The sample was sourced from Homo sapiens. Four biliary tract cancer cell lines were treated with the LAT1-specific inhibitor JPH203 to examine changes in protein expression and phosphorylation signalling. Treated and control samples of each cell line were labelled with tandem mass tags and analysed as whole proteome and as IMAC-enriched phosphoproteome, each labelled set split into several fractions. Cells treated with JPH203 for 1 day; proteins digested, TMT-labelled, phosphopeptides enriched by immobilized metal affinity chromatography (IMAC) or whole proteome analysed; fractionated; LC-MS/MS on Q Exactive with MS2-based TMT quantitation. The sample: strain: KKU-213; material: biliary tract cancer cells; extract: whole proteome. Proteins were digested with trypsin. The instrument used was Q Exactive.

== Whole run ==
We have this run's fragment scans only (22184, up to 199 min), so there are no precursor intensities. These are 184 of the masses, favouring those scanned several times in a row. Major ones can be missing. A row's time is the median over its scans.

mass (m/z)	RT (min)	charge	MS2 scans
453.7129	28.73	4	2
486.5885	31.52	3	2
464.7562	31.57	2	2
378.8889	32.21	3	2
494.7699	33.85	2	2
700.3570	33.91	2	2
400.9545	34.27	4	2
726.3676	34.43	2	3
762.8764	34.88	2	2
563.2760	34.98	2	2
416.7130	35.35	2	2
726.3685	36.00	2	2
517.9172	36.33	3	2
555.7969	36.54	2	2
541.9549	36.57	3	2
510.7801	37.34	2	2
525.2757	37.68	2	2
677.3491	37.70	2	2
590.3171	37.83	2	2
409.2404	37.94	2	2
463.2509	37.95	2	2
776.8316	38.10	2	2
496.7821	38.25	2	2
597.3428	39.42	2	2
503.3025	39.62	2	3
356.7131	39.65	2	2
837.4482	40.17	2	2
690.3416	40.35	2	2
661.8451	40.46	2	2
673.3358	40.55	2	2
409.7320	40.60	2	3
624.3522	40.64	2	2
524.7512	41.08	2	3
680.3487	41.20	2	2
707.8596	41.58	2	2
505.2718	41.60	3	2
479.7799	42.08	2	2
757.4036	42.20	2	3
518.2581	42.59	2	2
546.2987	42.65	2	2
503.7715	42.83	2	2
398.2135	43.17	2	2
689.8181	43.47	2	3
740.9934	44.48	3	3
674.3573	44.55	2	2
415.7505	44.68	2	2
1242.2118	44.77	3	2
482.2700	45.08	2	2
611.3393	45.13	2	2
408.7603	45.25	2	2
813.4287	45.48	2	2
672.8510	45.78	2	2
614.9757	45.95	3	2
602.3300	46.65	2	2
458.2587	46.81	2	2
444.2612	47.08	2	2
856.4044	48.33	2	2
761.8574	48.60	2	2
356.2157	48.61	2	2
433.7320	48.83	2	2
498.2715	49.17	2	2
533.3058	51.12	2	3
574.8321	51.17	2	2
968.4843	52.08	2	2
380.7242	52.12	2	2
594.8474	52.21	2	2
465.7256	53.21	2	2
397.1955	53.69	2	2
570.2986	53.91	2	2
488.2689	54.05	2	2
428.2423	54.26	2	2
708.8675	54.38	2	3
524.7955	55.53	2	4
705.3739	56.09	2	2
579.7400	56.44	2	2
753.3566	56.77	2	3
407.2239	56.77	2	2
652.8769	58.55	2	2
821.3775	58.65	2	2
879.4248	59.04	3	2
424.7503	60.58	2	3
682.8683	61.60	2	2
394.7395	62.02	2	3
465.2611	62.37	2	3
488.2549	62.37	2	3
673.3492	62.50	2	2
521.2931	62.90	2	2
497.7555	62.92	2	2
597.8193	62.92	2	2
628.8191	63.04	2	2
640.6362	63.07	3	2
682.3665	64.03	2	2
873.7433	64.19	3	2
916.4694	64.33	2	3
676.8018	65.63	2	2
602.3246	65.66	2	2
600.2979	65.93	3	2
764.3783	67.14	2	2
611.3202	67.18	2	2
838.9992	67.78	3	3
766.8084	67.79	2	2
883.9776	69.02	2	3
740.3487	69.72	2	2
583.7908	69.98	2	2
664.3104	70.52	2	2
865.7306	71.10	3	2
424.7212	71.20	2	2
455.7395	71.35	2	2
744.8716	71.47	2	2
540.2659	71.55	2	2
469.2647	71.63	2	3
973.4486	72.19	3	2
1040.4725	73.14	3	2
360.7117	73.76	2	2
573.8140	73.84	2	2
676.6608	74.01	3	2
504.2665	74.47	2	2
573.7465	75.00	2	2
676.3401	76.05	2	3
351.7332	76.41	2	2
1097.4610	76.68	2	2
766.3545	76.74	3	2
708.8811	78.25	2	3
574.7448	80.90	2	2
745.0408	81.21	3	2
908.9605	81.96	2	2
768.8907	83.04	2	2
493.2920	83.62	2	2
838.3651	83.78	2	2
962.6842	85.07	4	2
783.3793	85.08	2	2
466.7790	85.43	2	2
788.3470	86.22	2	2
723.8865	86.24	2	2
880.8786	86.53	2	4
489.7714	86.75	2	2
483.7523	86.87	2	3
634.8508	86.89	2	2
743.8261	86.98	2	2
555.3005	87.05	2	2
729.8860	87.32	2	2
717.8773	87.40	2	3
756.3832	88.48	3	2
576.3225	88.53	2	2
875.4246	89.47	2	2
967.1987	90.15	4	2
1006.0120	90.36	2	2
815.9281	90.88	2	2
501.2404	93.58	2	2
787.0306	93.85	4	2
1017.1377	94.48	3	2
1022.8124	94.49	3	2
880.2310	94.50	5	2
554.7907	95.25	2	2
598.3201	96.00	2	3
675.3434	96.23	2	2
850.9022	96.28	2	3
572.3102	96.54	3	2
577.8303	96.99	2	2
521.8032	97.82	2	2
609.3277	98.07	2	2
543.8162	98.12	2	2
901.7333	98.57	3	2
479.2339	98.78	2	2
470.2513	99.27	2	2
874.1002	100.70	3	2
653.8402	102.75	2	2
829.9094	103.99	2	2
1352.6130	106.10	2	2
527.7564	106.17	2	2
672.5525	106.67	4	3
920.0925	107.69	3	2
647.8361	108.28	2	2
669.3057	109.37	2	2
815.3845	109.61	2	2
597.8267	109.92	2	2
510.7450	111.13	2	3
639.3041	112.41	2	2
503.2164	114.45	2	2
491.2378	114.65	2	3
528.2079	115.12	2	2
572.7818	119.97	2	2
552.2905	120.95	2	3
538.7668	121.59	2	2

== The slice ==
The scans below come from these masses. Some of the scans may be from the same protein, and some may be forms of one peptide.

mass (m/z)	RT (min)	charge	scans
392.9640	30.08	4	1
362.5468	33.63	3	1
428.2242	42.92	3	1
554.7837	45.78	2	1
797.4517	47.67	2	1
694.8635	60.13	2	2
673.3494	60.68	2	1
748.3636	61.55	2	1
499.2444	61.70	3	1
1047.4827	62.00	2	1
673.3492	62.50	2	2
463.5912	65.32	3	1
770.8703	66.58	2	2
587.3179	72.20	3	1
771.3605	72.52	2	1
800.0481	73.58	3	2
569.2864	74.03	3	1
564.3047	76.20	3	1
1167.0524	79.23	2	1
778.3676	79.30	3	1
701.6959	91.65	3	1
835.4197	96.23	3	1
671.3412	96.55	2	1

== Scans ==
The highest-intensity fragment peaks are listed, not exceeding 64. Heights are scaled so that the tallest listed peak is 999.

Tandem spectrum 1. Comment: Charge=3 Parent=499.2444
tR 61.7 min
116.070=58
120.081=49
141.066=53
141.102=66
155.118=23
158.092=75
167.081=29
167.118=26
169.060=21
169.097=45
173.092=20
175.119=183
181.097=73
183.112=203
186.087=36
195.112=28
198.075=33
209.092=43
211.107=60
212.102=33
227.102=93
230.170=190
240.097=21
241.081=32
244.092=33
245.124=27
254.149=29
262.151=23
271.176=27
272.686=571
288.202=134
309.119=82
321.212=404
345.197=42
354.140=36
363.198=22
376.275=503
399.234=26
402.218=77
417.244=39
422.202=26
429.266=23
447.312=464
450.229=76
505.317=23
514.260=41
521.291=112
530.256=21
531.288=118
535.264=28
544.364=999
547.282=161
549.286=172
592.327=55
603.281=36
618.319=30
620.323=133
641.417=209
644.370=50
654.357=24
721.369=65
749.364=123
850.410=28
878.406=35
Suggested sequence: (tmt)-DGFAEEAPSTSR - very high, 99%
From: Non-structural maintenance of chromosomes element 3 homolog (NSMCE3, Q96MG7)
Matched peaks: imm. F at 120.081, y1-NH3 at 158.092, y1 at 175.119, intact tag at 230.170, y2-NH3 at 245.124, y2 at 262.151, b1 at 345.197, y3 at 363.198, b2 at 402.218, y4 at 450.229, a3 at 521.291, y5-NH3 at 530.256, y5 at 547.282, b3 at 549.286, a4 at 592.327, y6 at 618.319, b4 at 620.323, a5 at 721.369, b5 at 749.364, a6 at 850.410, b6 at 878.406

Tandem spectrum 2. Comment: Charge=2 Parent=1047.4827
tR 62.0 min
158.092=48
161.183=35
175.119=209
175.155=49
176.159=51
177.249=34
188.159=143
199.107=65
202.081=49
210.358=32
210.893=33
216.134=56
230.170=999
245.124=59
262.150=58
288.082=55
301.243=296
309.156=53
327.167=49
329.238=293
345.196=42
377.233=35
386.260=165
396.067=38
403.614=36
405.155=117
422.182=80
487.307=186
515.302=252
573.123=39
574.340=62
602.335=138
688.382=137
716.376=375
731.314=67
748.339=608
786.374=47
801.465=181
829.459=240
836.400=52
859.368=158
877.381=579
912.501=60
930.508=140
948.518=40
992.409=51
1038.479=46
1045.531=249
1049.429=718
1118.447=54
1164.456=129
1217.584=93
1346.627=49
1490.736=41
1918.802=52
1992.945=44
Suggested sequence: (tmt)-VGESNLTN(deam)GDEPTQC(cam)SR - very high, 99%
From: MMS19 nucleotide excision repair protein homolog (MMS19, Q96T76)
Matched peaks: y1-NH3 at 158.092, y1 at 175.119, int(PT) at 199.107, int(SN) at 202.081, intact tag at 230.170, y2-NH3 at 245.124, y2 at 262.150, int(N(deam)GD) at 288.082, a1 at 301.243, int(PTQ-H2O) at 309.156, int(PTQ) at 327.167, b1 at 329.238, b2 at 386.260, y3-NH3 at 405.155, y3 at 422.182, a3 at 487.307, b3 at 515.302, a4 at 574.340, b4 at 602.335, a5 at 688.382, b5 at 716.376, y6-NH3 at 731.314, y6 at 748.339, a6 at 801.465, b6 at 829.459, y7-H2O at 859.368, y7 at 877.381, b7-H2O at 912.501, b7 at 930.508, y8 at 992.409, precursor-H2O^2 at 1038.479, b8 at 1045.531, y9 at 1049.429, y10 at 1164.456, b10 at 1217.584, b11 at 1346.627

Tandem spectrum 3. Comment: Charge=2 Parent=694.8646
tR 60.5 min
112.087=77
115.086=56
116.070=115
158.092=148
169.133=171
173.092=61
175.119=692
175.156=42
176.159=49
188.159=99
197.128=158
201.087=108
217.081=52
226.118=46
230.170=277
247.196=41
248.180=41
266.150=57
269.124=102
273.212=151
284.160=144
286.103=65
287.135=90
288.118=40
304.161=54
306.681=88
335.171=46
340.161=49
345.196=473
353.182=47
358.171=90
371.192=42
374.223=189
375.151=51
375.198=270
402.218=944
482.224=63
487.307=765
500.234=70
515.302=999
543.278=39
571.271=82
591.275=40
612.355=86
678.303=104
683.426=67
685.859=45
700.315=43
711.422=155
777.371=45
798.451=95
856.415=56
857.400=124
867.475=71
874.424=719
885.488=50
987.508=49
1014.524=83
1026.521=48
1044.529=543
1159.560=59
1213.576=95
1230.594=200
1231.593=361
Suggested sequence: (tmt)-DGIPVSSEAER - very high, 99%
From: Endoplasmic reticulum-Golgi intermediate compartment protein 3 (ERGIC3, Q9Y282)
Matched peaks: imm. R-NH3 at 112.087, y1-NH3 at 158.092, int(PV-CO) at 169.133, int(EA-CO) at 173.092, y1 at 175.119, int(PV) at 197.128, int(EA) at 201.087, int(SE) at 217.081, intact tag at 230.170, int(PVS-H2O) at 266.150, int(PVS) at 284.160, y2-NH3 at 287.135, int(SEA) at 288.118, y2 at 304.161, b1 at 345.196, y3-NH3 at 358.171, int(PVSS) at 371.192, a2 at 374.223, int(SSEA) at 375.151, y3 at 375.198, b2 at 402.218, a3 at 487.307, int(PVSSE) at 500.234, b3 at 515.302, int(PVSSEA) at 571.271, y5 at 591.275, b4 at 612.355, y6 at 678.303, a5 at 683.426, precursor-H2O^2 at 685.859, b5 at 711.422, y7 at 777.371, b6 at 798.451, y8-H2O at 856.415, y8-NH3 at 857.400, b7-H2O at 867.475, y8 at 874.424, b7 at 885.488, y9 at 987.508, b8 at 1014.524, y10-H2O at 1026.521, y10 at 1044.529

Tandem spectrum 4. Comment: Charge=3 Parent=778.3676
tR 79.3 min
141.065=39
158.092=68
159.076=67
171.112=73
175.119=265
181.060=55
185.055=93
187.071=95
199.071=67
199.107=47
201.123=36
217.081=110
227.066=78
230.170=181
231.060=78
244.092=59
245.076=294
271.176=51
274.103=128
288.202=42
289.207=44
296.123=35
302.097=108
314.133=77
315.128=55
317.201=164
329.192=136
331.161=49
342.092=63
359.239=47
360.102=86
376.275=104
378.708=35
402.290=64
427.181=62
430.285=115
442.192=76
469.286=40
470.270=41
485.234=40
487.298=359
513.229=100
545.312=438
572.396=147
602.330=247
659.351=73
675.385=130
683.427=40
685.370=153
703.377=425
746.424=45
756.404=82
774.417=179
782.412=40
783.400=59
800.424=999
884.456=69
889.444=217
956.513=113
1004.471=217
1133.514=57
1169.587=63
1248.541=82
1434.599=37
Suggested sequence: (tmt)-SIDGTADDEDEGVPTDQAIR - very high, 99%
From: Sister chromatid cohesion protein PDS5 homolog B (PDS5B, Q9NTI5)
Matched peaks: int(GT-H2O) at 141.065, y1-NH3 at 158.092, int(GT) at 159.076, int(PT-CO) at 171.112, y1 at 175.119, int(AD) at 187.071, int(TD-H2O) at 199.071, int(PT) at 199.107, int(TD) at 217.081, int(DE-H2O) at 227.066, intact tag at 230.170, int(DD) at 231.060, int(DQ) at 244.092, int(DE) at 245.076, y2-NH3 at 271.176, int(DGT) at 274.103, y2 at 288.202, a1 at 289.207, int(PTD-H2O) at 296.123, int(ADD) at 302.097, int(PTD) at 314.133, int(DQA) at 315.128, b1 at 317.201, int(DDE-H2O) at 342.092, y3 at 359.239, int(DDE) at 360.102, a2 at 402.290, b2 at 430.285, int(PTDQ) at 442.192, y4-H2O at 469.286, y4-NH3 at 470.270, y4 at 487.298, int(PTDQA) at 513.229, b3 at 545.312, b4 at 602.330, a5 at 675.385, b5-H2O at 685.370, b5 at 703.377, a6 at 746.424, b6-H2O at 756.404, b6 at 774.417, y7-H2O at 782.412, y7-NH3 at 783.400, y7 at 800.424, b7 at 889.444, y9 at 956.513, b8 at 1004.471, b9 at 1133.514, b10 at 1248.541, b12 at 1434.599

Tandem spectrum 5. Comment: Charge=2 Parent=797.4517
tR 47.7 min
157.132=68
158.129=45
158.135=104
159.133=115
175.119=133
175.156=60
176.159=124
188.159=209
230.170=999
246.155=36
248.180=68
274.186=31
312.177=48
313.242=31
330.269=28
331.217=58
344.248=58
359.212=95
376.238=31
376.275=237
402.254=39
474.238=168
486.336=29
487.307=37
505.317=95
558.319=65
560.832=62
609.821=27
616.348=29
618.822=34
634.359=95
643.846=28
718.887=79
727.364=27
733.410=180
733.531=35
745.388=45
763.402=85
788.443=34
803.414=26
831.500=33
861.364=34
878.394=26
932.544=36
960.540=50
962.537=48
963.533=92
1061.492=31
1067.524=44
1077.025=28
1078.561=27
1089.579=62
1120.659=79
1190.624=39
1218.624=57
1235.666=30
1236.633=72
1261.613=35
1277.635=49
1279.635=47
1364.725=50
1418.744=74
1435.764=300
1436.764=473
Suggested sequence: (tmt)-EDK(tmt)EEEK(tmt) - very high, 99%
From: Heat shock protein HSP 90-alpha (HSP90AA1, P07900) (or a close relative)
Matched peaks: intact tag at 230.170, a1 at 331.217, b1 at 359.212, y1 at 376.275, b2 at 474.238, y2-H2O at 487.307, y2 at 505.317, y5^2 at 560.832, b6^2 at 609.821, y3-H2O at 616.348, y3 at 634.359, y4-H2O at 745.388, y4 at 763.402, precursor-H2O^2 at 788.443, b3 at 831.500, a4 at 932.544, b4 at 960.540, b5 at 1089.579, y5 at 1120.659, a6 at 1190.624, b6 at 1218.624

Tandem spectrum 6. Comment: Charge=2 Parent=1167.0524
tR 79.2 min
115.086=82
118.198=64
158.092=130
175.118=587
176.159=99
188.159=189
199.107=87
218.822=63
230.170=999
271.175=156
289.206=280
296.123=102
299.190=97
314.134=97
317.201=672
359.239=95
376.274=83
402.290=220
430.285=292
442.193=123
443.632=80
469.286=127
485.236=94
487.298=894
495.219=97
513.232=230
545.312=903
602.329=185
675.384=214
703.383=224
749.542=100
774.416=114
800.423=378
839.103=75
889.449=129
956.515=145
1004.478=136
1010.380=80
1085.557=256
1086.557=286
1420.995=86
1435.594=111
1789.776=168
Same neutral mass as scan 4, in a different charge state and at about the same time. Shared peaks include scan 4's b6, b7, b8, y1, y3, y4, y7 and y9.
Suggested sequence: (tmt)-SIDGTADDEDEGVPTDQAIR - very high, 99%
From: Sister chromatid cohesion protein PDS5 homolog B (PDS5B, Q9NTI5)
Matched peaks: y1-NH3 at 158.092, y1 at 175.118, int(PT) at 199.107, intact tag at 230.170, y2-NH3 at 271.175, a1 at 289.206, int(PTD-H2O) at 296.123, int(PTD) at 314.134, b1 at 317.201, y3 at 359.239, a2 at 402.290, b2 at 430.285, int(PTDQ) at 442.193, y4-H2O at 469.286, y4 at 487.298, int(PTDQA) at 513.232, b3 at 545.312, b4 at 602.329, a5 at 675.384, b5 at 703.383, b6 at 774.416, y7 at 800.423, b7 at 889.449, y9 at 956.515, b8 at 1004.478, y10 at 1085.557, y10+i at 1086.557

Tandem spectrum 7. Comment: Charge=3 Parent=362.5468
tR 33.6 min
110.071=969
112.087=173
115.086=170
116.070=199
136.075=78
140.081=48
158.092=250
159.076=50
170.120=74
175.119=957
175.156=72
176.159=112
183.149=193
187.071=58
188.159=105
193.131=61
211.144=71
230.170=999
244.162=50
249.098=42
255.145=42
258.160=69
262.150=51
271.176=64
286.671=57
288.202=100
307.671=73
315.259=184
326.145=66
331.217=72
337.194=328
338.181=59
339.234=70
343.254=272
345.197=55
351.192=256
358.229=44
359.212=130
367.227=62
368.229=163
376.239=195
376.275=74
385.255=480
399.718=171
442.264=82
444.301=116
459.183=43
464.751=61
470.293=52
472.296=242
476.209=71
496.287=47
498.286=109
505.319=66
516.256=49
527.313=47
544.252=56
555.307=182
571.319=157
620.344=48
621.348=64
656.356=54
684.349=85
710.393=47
Suggested sequence: (tmt)-ERGEPIR - very high, 99%
From: Pre-mRNA-splicing factor 18 (PRPF18, Q99633)
Matched peaks: imm. R-NH3 at 112.087, y1-NH3 at 158.092, y1 at 175.119, y3^2 at 193.131, intact tag at 230.170, b2^2 at 258.160, y2-NH3 at 271.176, b3^2 at 286.671, y2 at 288.202, a1 at 331.217, b4^2 at 351.192, b1 at 359.212, y3-NH3 at 368.229, y3 at 385.255, b5^2 at 399.718, y4-H2O at 496.287, b2-NH3 at 498.286, b3-NH3 at 555.307, y5 at 571.319, b4-NH3 at 684.349, y6-NH3 at 710.393

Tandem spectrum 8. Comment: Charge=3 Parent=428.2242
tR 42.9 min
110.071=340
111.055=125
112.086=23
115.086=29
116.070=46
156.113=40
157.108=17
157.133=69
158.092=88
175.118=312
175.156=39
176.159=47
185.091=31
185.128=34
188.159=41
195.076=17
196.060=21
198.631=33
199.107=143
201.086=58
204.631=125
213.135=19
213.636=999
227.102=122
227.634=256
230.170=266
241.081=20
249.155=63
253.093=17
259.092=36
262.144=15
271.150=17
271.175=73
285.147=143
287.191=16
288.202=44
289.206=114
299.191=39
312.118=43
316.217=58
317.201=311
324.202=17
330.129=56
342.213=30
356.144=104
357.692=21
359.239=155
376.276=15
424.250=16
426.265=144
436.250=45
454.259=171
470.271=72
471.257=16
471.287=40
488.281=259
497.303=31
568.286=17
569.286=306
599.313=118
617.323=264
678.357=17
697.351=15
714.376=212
Suggested sequence: (tmt)-SHDPEEAIR - very high, 99%
From: Sister chromatid cohesion protein PDS5 homolog B (PDS5B, Q9NTI5) (or a close relative)
Matched peaks: imm. H at 110.071, imm. R-NH3 at 112.086, y1-H2O at 157.108, int(AI-CO) at 157.133, y1-NH3 at 158.092, y1 at 175.118, int(AI) at 185.128, int(PE-CO) at 199.107, int(EA) at 201.086, int(PE) at 227.102, b2^2 at 227.634, intact tag at 230.170, int(EE-H2O) at 241.081, int(HD) at 253.093, int(EE) at 259.092, y2-NH3 at 271.175, b3^2 at 285.147, y2 at 288.202, a1 at 289.206, int(EEA-H2O) at 312.118, b1 at 317.201, int(EEA) at 330.129, y3-NH3 at 342.213, int(PEE) at 356.144, y6^2 at 357.692, y3 at 359.239, a2 at 426.265, b2-H2O at 436.250, b2 at 454.259, y4-H2O at 470.271, y4-NH3 at 471.257, y4 at 488.281, b3 at 569.286, y5-H2O at 599.313, y5 at 617.323, y6-NH3 at 697.351, y6 at 714.376

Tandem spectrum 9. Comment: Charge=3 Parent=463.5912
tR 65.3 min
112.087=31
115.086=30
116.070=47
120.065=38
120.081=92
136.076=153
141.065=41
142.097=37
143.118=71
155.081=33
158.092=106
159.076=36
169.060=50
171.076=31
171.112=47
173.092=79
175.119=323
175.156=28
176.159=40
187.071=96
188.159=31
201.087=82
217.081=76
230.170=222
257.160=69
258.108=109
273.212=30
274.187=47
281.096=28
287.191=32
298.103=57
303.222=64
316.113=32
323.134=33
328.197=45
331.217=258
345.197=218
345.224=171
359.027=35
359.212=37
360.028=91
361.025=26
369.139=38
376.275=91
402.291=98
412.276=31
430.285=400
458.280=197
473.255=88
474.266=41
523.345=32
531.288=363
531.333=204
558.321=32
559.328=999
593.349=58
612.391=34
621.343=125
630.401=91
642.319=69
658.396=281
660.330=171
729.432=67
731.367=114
Suggested sequence: (tmt)-TVEVAEGEAVR - very high, 99%
From: Protein LYRIC (MTDH, Q86UE4)
Matched peaks: imm. R-NH3 at 112.087, int(VA-CO) at 143.118, y1-NH3 at 158.092, int(EG-CO) at 159.076, int(EG-H2O) at 169.060, int(VA) at 171.112, int(AE-CO) at 173.092, y1 at 175.119, int(EG) at 187.071, int(AE) at 201.087, intact tag at 230.170, y2-NH3 at 257.160, int(AEG) at 258.108, y2 at 274.187, int(EGE-H2O) at 298.103, a1 at 303.222, int(EGE) at 316.113, y3-NH3 at 328.197, b1 at 331.217, y3 at 345.224, a2 at 402.291, b2-H2O at 412.276, b2 at 430.285, y4 at 474.266, y5 at 531.288, a3 at 531.333, b3 at 559.328, a4 at 630.401, y6-H2O at 642.319, b4 at 658.396, y6 at 660.330, b5 at 729.432, y7 at 731.367

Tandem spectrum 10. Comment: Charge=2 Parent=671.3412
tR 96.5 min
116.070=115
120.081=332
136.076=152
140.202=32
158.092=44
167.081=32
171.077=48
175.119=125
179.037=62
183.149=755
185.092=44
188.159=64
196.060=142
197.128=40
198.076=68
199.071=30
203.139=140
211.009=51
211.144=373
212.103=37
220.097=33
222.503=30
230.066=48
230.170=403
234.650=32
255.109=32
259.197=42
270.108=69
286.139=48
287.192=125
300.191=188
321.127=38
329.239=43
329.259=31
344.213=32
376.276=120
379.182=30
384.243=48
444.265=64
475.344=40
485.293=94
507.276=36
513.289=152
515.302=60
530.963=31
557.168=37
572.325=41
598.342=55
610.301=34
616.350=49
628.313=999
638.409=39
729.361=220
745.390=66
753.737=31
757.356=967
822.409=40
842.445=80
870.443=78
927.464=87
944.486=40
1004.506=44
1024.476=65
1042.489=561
Suggested sequence: (tmt)-GPEDEIGDPLA - very high, 99%
From: Prolow-density lipoprotein receptor-related protein 1 (LRP1, Q07954)
Matched peaks: int(PL-CO) at 183.149, y2 at 203.139, int(PL) at 211.144, intact tag at 230.170, a1 at 259.197, int(GDP) at 270.108, int(IGD) at 286.139, b1 at 287.192, y3 at 300.191, b2 at 384.243, a3 at 485.293, b3 at 513.289, b4-H2O at 610.301, b4 at 628.313, a5 at 729.361, b5 at 757.356, a6 at 842.445, b6 at 870.443, b7 at 927.464, b8-H2O at 1024.476, b8 at 1042.489

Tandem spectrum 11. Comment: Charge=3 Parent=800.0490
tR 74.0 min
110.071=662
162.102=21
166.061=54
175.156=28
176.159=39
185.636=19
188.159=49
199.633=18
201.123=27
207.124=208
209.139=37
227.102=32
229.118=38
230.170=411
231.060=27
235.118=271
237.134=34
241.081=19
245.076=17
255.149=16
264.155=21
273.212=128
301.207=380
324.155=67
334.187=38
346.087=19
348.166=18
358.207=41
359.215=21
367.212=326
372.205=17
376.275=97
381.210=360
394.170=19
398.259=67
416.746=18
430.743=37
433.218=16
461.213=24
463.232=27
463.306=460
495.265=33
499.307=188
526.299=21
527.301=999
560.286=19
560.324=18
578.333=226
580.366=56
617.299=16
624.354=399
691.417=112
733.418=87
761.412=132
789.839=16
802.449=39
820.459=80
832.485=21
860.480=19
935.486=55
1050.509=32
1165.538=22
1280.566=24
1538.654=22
Suggested sequence: (tmt)-APEPHVEEDDDDELDSK(tmt) - very high, 99%
From: Rho GDP-dissociation inhibitor 2 (ARHGDIB, P52566)
Matched peaks: imm. H at 110.071, int(VE-CO) at 201.123, int(PH-CO) at 207.124, int(HV-CO) at 209.139, int(PE) at 227.102, int(VE) at 229.118, intact tag at 230.170, int(DD) at 231.060, int(PH) at 235.118, int(HV) at 237.134, int(ED) at 245.076, a1 at 273.212, b1 at 301.207, int(PEP) at 324.155, int(PHV) at 334.187, int(DDD) at 346.087, b5-H2O^2 at 372.205, y1 at 376.275, b5^2 at 381.210, b2 at 398.259, b6^2 at 430.743, int(PEPH) at 461.213, y2 at 463.306, b7^2 at 495.265, a3 at 499.307, b3 at 527.301, y3-H2O at 560.324, y3 at 578.333, b9^2 at 617.299, b4 at 624.354, y4 at 691.417, a5 at 733.418, b5 at 761.412, b12^2 at 789.839, y5-H2O at 802.449, y5 at 820.459, a6 at 832.485, b6 at 860.480, y6 at 935.486, y7 at 1050.509, y8 at 1165.538, y9 at 1280.566, y11 at 1538.654

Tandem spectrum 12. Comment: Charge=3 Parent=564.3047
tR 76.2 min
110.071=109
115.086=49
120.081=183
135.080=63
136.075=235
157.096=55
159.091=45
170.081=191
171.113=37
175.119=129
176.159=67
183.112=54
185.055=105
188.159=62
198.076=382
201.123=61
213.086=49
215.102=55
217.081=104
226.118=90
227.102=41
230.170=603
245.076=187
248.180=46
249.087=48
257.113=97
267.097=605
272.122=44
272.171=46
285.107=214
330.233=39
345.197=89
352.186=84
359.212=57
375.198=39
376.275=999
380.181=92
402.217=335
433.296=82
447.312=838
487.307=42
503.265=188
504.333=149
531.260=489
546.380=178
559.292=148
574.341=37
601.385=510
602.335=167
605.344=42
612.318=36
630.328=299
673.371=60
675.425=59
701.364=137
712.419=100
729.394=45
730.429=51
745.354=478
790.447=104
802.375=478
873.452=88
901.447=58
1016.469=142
Suggested sequence: (tmt)-GDEVDGVDEVAK(tmt) - high, 90%
From: Poly [ADP-ribose] polymerase 1 (PARP1, P09874)
Matched peaks: int(GV) at 157.096, int(VA) at 171.113, int(VD) at 215.102, int(DE-CO) at 217.081, intact tag at 230.170, int(DE) at 245.076, int(VDG) at 272.122, y1 at 376.275, b2 at 402.217, y2 at 447.312, a3 at 503.265, b3 at 531.260, y3 at 546.380, a4 at 602.335, b4-H2O at 612.318, b4 at 630.328, y4 at 675.425, b5 at 745.354, y5 at 790.447, b6 at 802.375, a7 at 873.452, b7 at 901.447, b8 at 1016.469

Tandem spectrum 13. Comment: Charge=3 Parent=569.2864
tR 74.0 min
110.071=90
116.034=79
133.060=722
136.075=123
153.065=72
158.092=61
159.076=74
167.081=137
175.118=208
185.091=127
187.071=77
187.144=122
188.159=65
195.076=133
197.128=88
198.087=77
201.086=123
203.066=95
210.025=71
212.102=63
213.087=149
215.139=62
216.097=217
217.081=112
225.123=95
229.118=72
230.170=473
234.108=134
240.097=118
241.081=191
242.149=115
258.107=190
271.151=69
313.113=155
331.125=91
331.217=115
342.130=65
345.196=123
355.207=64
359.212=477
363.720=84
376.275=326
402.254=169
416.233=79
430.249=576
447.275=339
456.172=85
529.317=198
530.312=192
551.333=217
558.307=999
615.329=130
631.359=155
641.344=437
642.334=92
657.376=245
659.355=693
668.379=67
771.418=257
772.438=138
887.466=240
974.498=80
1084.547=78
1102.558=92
Suggested sequence: (tmt)-EAQTLDSQIQETN - very high, 99%
From: a variant or close relative of Microtubule-associated protein 4 (MAP4, P27816)
Matched peaks: y1-NH3 at 116.034, y1 at 133.060, int(TL-CO) at 187.144, int(TL-H2O) at 197.128, int(DS) at 203.066, int(TL) at 215.139, y2-H2O at 216.097, y2-NH3 at 217.081, int(LD) at 229.118, intact tag at 230.170, y2 at 234.108, int(QE-H2O) at 240.097, int(QI) at 242.149, int(QE) at 258.107, int(DSQ-H2O) at 313.113, int(DSQ) at 331.125, a1 at 331.217, b1 at 359.212, a2 at 402.254, b2 at 430.249, a3 at 530.312, b3 at 558.307, a4 at 631.359, b4-H2O at 641.344, b4-NH3 at 642.334, b4 at 659.355, b5 at 772.438, b6 at 887.466, b7 at 974.498, b8-H2O at 1084.547, b8 at 1102.558

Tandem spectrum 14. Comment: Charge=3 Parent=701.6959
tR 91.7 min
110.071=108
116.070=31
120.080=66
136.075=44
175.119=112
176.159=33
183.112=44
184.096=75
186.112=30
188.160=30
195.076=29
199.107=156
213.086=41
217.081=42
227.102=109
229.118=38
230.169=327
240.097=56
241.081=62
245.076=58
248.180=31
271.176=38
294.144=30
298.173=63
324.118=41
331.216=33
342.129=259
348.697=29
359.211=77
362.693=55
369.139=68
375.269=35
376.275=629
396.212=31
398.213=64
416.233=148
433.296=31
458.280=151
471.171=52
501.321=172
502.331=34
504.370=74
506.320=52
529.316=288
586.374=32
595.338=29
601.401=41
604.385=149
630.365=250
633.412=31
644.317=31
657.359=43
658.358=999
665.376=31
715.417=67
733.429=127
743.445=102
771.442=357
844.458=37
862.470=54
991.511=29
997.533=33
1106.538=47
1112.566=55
Suggested sequence: (tmt)-EGLELPEDEEEK(succ)K(tmt) - high, 90%
From: Heat shock protein HSP 90-alpha (HSP90AA1, P07900) (or a close relative)
Matched peaks: int(PE-CO) at 199.107, int(ED-CO) at 217.081, int(PE) at 227.102, intact tag at 230.169, int(ED) at 245.076, int(PED-H2O) at 324.118, a1 at 331.216, int(PED) at 342.129, b1 at 359.211, y1 at 376.275, b2 at 416.233, int(PEDE) at 471.171, a3 at 501.321, b3 at 529.316, y2-H2O at 586.374, y2 at 604.385, a4 at 630.365, b4 at 658.358, y3-H2O at 715.417, y3 at 733.429, a5 at 743.445, b5 at 771.442, y4-H2O at 844.458, y4 at 862.470, y5 at 991.511, b7 at 997.533, y6 at 1106.538, b8 at 1112.566

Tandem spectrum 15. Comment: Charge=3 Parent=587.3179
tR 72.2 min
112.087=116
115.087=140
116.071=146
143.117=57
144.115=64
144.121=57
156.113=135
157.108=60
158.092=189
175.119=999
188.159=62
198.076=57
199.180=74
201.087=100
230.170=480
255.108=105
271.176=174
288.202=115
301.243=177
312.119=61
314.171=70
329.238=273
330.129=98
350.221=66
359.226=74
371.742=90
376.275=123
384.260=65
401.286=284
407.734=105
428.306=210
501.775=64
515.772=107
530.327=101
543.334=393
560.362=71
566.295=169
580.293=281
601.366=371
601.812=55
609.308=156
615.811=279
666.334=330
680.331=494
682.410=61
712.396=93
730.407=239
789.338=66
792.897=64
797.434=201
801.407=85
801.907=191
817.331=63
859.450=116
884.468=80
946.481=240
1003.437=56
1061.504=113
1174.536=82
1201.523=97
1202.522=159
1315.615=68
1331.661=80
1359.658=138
Suggested sequence: (tmt)-VVDRDSEEAEIIR - very high, 99%
From: Poly [ADP-ribose] polymerase 1 (PARP1, P09874)
Matched peaks: imm. R-NH3 at 112.087, y1-H2O at 157.108, y1-NH3 at 158.092, y1 at 175.119, int(EA) at 201.087, intact tag at 230.170, y2-NH3 at 271.176, y2 at 288.202, a1 at 301.243, int(EEA-H2O) at 312.119, int(AEI) at 314.171, b1 at 329.238, int(EEA) at 330.129, b4^2 at 350.221, y3-NH3 at 384.260, y3 at 401.286, b5^2 at 407.734, b2 at 428.306, b7^2 at 515.772, y4 at 530.327, b3 at 543.334, b8^2 at 580.293, y5 at 601.366, y10^2 at 609.308, b9^2 at 615.811, b10^2 at 680.331, b4-NH3 at 682.410, y6-H2O at 712.396, y6 at 730.407, b5-NH3 at 797.434, y7 at 859.450, b6-NH3 at 884.468, y8 at 946.481, y9 at 1061.504, y11-NH3 at 1315.615, a10 at 1331.661, b10 at 1359.658

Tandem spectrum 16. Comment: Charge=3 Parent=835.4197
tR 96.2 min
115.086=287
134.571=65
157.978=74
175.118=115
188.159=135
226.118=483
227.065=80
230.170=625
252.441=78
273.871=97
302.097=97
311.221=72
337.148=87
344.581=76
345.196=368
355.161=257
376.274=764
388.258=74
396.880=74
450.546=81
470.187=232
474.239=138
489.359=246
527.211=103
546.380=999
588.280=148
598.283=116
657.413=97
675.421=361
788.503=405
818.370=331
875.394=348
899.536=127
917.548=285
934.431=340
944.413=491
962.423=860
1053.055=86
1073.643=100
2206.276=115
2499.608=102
Suggested sequence: (tmt)-N(deam)ENTEGSPQEDGVELEGLK(tmt) - very high, 99%
From: DNA topoisomerase 2-alpha (TOP2A, P11388)
Matched peaks: int(PQ) at 226.118, intact tag at 230.170, int(EDG) at 302.097, int(PQE-H2O) at 337.148, b1 at 345.196, int(PQE) at 355.161, y1 at 376.274, int(PQED) at 470.187, b2 at 474.239, y2 at 489.359, int(PQEDG) at 527.211, y3 at 546.380, b3 at 588.280, y4-H2O at 657.413, y4 at 675.421, y5 at 788.503, b5 at 818.370, b6 at 875.394, y6-H2O at 899.536, y6 at 917.548, a7 at 934.431, b7-H2O at 944.413, b7 at 962.423, y8 at 1073.643

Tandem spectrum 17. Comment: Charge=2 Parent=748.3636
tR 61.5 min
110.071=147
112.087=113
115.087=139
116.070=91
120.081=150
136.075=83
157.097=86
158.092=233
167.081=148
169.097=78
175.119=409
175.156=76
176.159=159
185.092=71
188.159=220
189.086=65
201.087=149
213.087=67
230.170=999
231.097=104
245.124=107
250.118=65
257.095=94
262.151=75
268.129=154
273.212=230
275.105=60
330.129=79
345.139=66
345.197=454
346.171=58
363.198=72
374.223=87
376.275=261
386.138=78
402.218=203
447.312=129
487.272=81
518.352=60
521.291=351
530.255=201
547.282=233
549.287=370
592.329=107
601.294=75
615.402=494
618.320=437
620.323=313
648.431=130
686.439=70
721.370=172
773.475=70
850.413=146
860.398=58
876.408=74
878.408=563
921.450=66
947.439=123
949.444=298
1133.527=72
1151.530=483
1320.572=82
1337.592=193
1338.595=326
Same neutral mass as scan 1, at another charge and at about the same time. Recurring here: that scan's b3, b4, b6, y1, y2, y3, y5 and y6.
Suggested sequence: (tmt)-DGFAEEAPSTSR - very high, 99%
From: Non-structural maintenance of chromosomes element 3 homolog (NSMCE3, Q96MG7)
Matched peaks: imm. R-NH3 at 112.087, imm. F at 120.081, int(PS-CO) at 157.097, y1-NH3 at 158.092, int(PS-H2O) at 167.081, int(AP) at 169.097, y1 at 175.119, int(PS) at 185.092, int(ST) at 189.086, int(AE) at 201.087, intact tag at 230.170, y2-NH3 at 245.124, y2 at 262.151, int(AEE) at 330.129, b1 at 345.197, y3-NH3 at 346.171, y3 at 363.198, a2 at 374.223, b2 at 402.218, a3 at 521.291, y5-NH3 at 530.255, y5 at 547.282, b3 at 549.287, a4 at 592.329, y6-NH3 at 601.294, y6 at 618.320, b4 at 620.323, a6 at 850.413, b6-H2O at 860.398, y8 at 876.408, b6 at 878.408, a7 at 921.450, y9 at 947.439, b7 at 949.444, b9 at 1133.527, y11 at 1151.530

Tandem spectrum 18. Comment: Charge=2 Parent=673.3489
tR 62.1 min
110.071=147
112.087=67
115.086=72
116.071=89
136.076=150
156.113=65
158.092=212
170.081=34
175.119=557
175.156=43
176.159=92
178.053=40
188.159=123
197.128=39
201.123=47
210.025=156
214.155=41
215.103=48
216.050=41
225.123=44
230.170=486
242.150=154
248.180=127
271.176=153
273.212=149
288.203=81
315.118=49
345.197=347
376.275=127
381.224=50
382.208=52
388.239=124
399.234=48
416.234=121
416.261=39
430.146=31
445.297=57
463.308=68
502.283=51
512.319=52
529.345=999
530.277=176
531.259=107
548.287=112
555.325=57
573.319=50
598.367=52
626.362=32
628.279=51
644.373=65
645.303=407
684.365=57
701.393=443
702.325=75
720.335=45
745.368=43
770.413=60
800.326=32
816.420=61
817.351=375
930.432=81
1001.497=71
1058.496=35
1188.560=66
Suggested sequence: (tmt)-DANN(deam)GN(deam)LQLR - very high, 99%
From: Lupus La protein (SSB, P05455)
Matched peaks: imm. R-NH3 at 112.087, y1-NH3 at 158.092, y1 at 175.119, int(LQ-CO) at 214.155, intact tag at 230.170, int(LQ) at 242.150, y2-NH3 at 271.176, y2 at 288.203, b1 at 345.197, a2 at 388.239, y3-NH3 at 399.234, b2 at 416.234, y3 at 416.261, a3 at 502.283, y4-NH3 at 512.319, y4 at 529.345, b3 at 530.277, b4-NH3 at 628.279, y5 at 644.373, b4 at 645.303, y6-NH3 at 684.365, y6 at 701.393, b5 at 702.325, b6-NH3 at 800.326, y7 at 816.420, b6 at 817.351, b7 at 930.432, y9 at 1001.497, b8 at 1058.496

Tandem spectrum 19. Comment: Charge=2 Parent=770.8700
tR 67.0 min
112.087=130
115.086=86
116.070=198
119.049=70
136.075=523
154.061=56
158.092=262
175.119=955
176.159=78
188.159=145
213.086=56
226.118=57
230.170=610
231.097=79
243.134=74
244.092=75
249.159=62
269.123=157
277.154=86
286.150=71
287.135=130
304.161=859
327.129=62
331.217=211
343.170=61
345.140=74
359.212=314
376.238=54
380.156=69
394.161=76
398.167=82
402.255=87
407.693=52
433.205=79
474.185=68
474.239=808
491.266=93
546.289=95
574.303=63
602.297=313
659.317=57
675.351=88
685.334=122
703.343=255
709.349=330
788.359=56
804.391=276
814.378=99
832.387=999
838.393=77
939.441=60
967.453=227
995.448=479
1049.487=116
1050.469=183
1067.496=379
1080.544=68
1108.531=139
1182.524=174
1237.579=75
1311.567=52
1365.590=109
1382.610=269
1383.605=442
Suggested sequence: (tmt)-EDQTEYLEER - very high, 99%
From: Heat shock protein HSP 90-alpha (HSP90AA1, P07900) (or a close relative)
Matched peaks: imm. R-NH3 at 112.087, imm. Y at 136.075, y1-NH3 at 158.092, y1 at 175.119, int(TE-H2O) at 213.086, intact tag at 230.170, int(TE) at 231.097, int(LE) at 243.134, int(DQ) at 244.092, int(YL-CO) at 249.159, int(YL) at 277.154, y2-H2O at 286.150, y2-NH3 at 287.135, y2 at 304.161, int(DQT-H2O) at 327.129, a1 at 331.217, int(DQT) at 345.140, b1 at 359.212, int(TEY) at 394.161, y3 at 433.205, int(DQTE) at 474.185, b2 at 474.239, y4 at 546.289, a3 at 574.303, b3 at 602.297, a4 at 675.351, b4-H2O at 685.334, b4 at 703.343, y5 at 709.349, a5 at 804.391, b5-H2O at 814.378, b5 at 832.387, y6 at 838.393, y7 at 939.441, a6 at 967.453, b6 at 995.448, y8-H2O at 1049.487, y8-NH3 at 1050.469, y8 at 1067.496, a7 at 1080.544, b7 at 1108.531, y9 at 1182.524, b8 at 1237.579

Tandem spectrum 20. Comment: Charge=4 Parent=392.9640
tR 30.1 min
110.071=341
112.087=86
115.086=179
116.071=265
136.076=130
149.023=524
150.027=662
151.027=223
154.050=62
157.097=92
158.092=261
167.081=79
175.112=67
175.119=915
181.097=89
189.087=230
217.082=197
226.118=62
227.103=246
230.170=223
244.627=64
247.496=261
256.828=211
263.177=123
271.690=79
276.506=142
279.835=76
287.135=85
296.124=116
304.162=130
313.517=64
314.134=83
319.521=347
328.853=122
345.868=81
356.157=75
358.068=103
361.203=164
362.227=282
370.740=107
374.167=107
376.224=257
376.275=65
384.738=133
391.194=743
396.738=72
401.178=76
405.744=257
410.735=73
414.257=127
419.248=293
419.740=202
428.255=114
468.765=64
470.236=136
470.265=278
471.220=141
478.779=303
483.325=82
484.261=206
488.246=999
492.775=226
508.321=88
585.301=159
Suggested sequence: (tmt)-RRPESEPPSER - very high, 99%
From: MARVEL domain-containing protein 3 (MARVELD3, Q96A59)
Matched peaks: imm. R-NH3 at 112.087, y1-NH3 at 158.092, y1 at 175.119, int(ES-CO) at 189.087, int(ES) at 217.082, int(PE) at 227.103, intact tag at 230.170, y4^2 at 244.627, b4^3 at 256.828, b2-NH3^2 at 263.177, b2^2 at 271.690, y2-NH3 at 287.135, int(PES-H2O) at 296.124, y2 at 304.162, int(PES) at 314.134, b6^3 at 328.853, b7^3 at 361.203, y3-NH3 at 374.167, b4-NH3^2 at 376.224, b4^2 at 384.738, y3 at 391.194, b5-H2O^2 at 419.248, b5-NH3^2 at 419.740, b5^2 at 428.255, y4-H2O at 470.236, y4-NH3 at 471.220, b6-NH3^2 at 484.261, y4 at 488.246, b6^2 at 492.775, y5 at 585.301

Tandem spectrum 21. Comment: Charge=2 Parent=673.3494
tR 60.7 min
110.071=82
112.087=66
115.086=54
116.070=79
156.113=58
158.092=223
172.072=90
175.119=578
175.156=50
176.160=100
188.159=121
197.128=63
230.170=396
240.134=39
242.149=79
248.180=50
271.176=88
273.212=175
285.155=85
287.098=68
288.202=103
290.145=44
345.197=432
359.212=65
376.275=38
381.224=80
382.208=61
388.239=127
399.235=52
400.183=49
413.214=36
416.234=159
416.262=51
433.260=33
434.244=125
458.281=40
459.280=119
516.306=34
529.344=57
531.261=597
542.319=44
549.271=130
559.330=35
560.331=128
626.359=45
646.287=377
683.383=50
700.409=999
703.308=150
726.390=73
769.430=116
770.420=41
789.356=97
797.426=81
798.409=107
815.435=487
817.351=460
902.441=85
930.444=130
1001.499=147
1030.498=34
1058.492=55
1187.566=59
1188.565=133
Same precursor as scan 18. A modification may sit on another residue here, which would move the fragments between the two sites. The peaks in common include that scan's b2, b6, b8, y1, y2, y3, y4 and y9.
Suggested sequence: (tmt)-DAN(deam)N(deam)GNLQLR - very high, 99%
From: Lupus La protein (SSB, P05455)
Matched peaks: imm. R-NH3 at 112.087, y1-NH3 at 158.092, int(GN) at 172.072, y1 at 175.119, intact tag at 230.170, int(LQ) at 242.149, y2-NH3 at 271.176, int(GNL) at 285.155, int(N(deam)GN) at 287.098, y2 at 288.202, b1 at 345.197, a2 at 388.239, y3-NH3 at 399.235, int(N(deam)GNL) at 400.183, int(GNLQ) at 413.214, b2 at 416.234, y3 at 416.262, y4 at 529.344, b3 at 531.261, y5-NH3 at 626.359, b4 at 646.287, y6-NH3 at 683.383, y6 at 700.409, b5 at 703.308, a6 at 789.356, y7-NH3 at 798.409, y7 at 815.435, b6 at 817.351, y9 at 1001.499, a8 at 1030.498, b8 at 1058.492

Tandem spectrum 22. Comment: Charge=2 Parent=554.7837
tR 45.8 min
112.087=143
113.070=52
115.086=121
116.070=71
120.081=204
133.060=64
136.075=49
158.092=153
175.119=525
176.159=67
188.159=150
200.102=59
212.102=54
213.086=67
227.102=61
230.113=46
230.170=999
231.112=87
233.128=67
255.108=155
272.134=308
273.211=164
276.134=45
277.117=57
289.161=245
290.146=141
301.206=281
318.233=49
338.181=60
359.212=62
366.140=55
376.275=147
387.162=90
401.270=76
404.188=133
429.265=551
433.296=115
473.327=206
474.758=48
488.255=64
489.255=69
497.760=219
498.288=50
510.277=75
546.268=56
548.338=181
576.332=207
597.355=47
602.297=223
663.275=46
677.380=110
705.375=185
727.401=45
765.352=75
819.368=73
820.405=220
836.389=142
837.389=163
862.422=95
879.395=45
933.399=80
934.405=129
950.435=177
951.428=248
Suggested sequence: (tmt)-AQFEDRN - very high, 99%
From: Protein dpy-30 homolog (DPY30, Q9C005)
Matched peaks: imm. R-NH3 at 112.087, imm. F at 120.081, y1 at 133.060, intact tag at 230.170, y2-NH3 at 272.134, a1 at 273.211, y2 at 289.161, b1 at 301.206, y3-NH3 at 387.162, a2 at 401.270, y3 at 404.188, b2 at 429.265, precursor-NH3^2 at 546.268, a3 at 548.338, b3 at 576.332, y5-NH3 at 663.275, a4 at 677.380, b4 at 705.375, b5 at 820.405

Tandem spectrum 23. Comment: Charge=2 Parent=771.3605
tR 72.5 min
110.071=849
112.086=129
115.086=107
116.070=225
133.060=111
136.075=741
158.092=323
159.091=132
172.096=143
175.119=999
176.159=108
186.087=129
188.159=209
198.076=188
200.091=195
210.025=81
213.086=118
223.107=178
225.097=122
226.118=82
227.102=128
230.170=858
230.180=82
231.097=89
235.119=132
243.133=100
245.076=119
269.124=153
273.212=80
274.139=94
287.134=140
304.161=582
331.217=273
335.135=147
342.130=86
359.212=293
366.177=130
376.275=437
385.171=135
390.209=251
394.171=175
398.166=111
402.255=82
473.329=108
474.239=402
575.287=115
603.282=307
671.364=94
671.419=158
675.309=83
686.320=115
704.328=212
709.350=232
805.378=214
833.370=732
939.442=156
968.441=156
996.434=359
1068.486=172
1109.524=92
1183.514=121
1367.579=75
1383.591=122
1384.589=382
Against scan 19, the neutral mass is about 0.98 Da heavier. Shared peaks include that scan's b1, b2, y1, y2, y5 and y7. Shifted by that mass: that scan's b3 to 603.282, b4 to 704.328, b5 to 833.370, b6 to 996.434, b7 to 1109.524.
Suggested sequence: (tmt)-EDQ(deam)TEYLEER - very high, 99%
From: Heat shock protein HSP 90-alpha (HSP90AA1, P07900) (or a close relative)
Matched peaks: imm. R-NH3 at 112.086, imm. Y at 136.075, y1-NH3 at 158.092, y1 at 175.119, int(Q(deam)T-H2O) at 213.086, intact tag at 230.170, int(Q(deam)T) at 231.097, int(LE) at 243.133, int(DQ(deam)) at 245.076, y2-NH3 at 287.134, y2 at 304.161, a1 at 331.217, b1 at 359.212, b2 at 474.239, a3 at 575.287, b3 at 603.282, b4-H2O at 686.320, b4 at 704.328, y5 at 709.350, a5 at 805.378, b5 at 833.370, y7 at 939.442, a6 at 968.441, b6 at 996.434, y8 at 1068.486, b7 at 1109.524, y9 at 1183.514

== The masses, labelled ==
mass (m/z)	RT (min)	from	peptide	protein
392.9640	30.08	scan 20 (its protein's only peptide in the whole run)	(tmt)-RRPESEPPSER	MARVELD3 (rests on one peptide)
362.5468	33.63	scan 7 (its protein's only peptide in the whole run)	(tmt)-ERGEPIR	PRPF18 (rests on one peptide)
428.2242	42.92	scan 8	(tmt)-SHDPEEAIR	PDS5B (or a close relative)
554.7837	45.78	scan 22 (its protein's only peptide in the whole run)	(tmt)-AQFEDRN	DPY30 (rests on one peptide)
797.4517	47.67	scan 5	(tmt)-EDK(tmt)EEEK(tmt)	HSP90AA1 (or a close relative)
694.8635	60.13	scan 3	(tmt)-DGIPVSSEAER	ERGIC3
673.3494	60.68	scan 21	(tmt)-DAN(deam)N(deam)GNLQLR	SSB
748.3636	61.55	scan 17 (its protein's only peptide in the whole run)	(tmt)-DGFAEEAPSTSR	NSMCE3 (rests on one peptide)
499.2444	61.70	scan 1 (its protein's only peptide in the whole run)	(tmt)-DGFAEEAPSTSR	NSMCE3 (rests on one peptide)
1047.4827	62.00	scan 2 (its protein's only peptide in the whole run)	(tmt)-VGESNLTN(deam)GDEPTQC(cam)SR	MMS19 (rests on one peptide)
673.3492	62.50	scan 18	(tmt)-DANN(deam)GN(deam)LQLR	SSB
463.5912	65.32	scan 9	(tmt)-TVEVAEGEAVR	MTDH
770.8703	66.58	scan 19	(tmt)-EDQTEYLEER	HSP90AA1 (or a close relative)
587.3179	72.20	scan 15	(tmt)-VVDRDSEEAEIIR	PARP1
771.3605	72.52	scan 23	(tmt)-EDQ(deam)TEYLEER	HSP90AA1 (or a close relative)
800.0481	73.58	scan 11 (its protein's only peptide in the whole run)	(tmt)-APEPHVEEDDDDELDSK(tmt)	ARHGDIB (rests on one peptide)
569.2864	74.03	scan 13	(tmt)-EAQTLDSQIQETN	a variant or close relative of MAP4
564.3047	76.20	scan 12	(tmt)-GDEVDGVDEVAK(tmt)	PARP1
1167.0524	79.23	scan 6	(tmt)-SIDGTADDEDEGVPTDQAIR	PDS5B
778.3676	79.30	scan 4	(tmt)-SIDGTADDEDEGVPTDQAIR	PDS5B
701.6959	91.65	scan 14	(tmt)-EGLELPEDEEEK(succ)K(tmt)	HSP90AA1 (or a close relative)
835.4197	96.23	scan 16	(tmt)-N(deam)ENTEGSPQEDGVELEGLK(tmt)	TOP2A
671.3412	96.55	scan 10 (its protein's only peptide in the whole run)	(tmt)-GPEDEIGDPLA	LRP1 (rests on one peptide)

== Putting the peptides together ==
- Scans 4, 6 and 8: 2 peptides of Sister chromatid cohesion protein PDS5 homolog B (PDS5B, Q9NTI5). These scans cover residues 359-367 and 628-647 of its 1447 residues. 1 of the peptides could also come from a close relative.
- Scans 5, 14, 19 and 23: 3 peptides of Heat shock protein HSP 90-alpha (HSP90AA1, P07900). These scans cover residues 192-201, 239-245 and 547-559 of its 732 residues. Each could also come from a close relative.
- Scans 12 and 15: 2 peptides of Poly [ADP-ribose] polymerase 1 (PARP1, P09874). These scans cover residues 210-221 and 803-815 of its 1014 residues.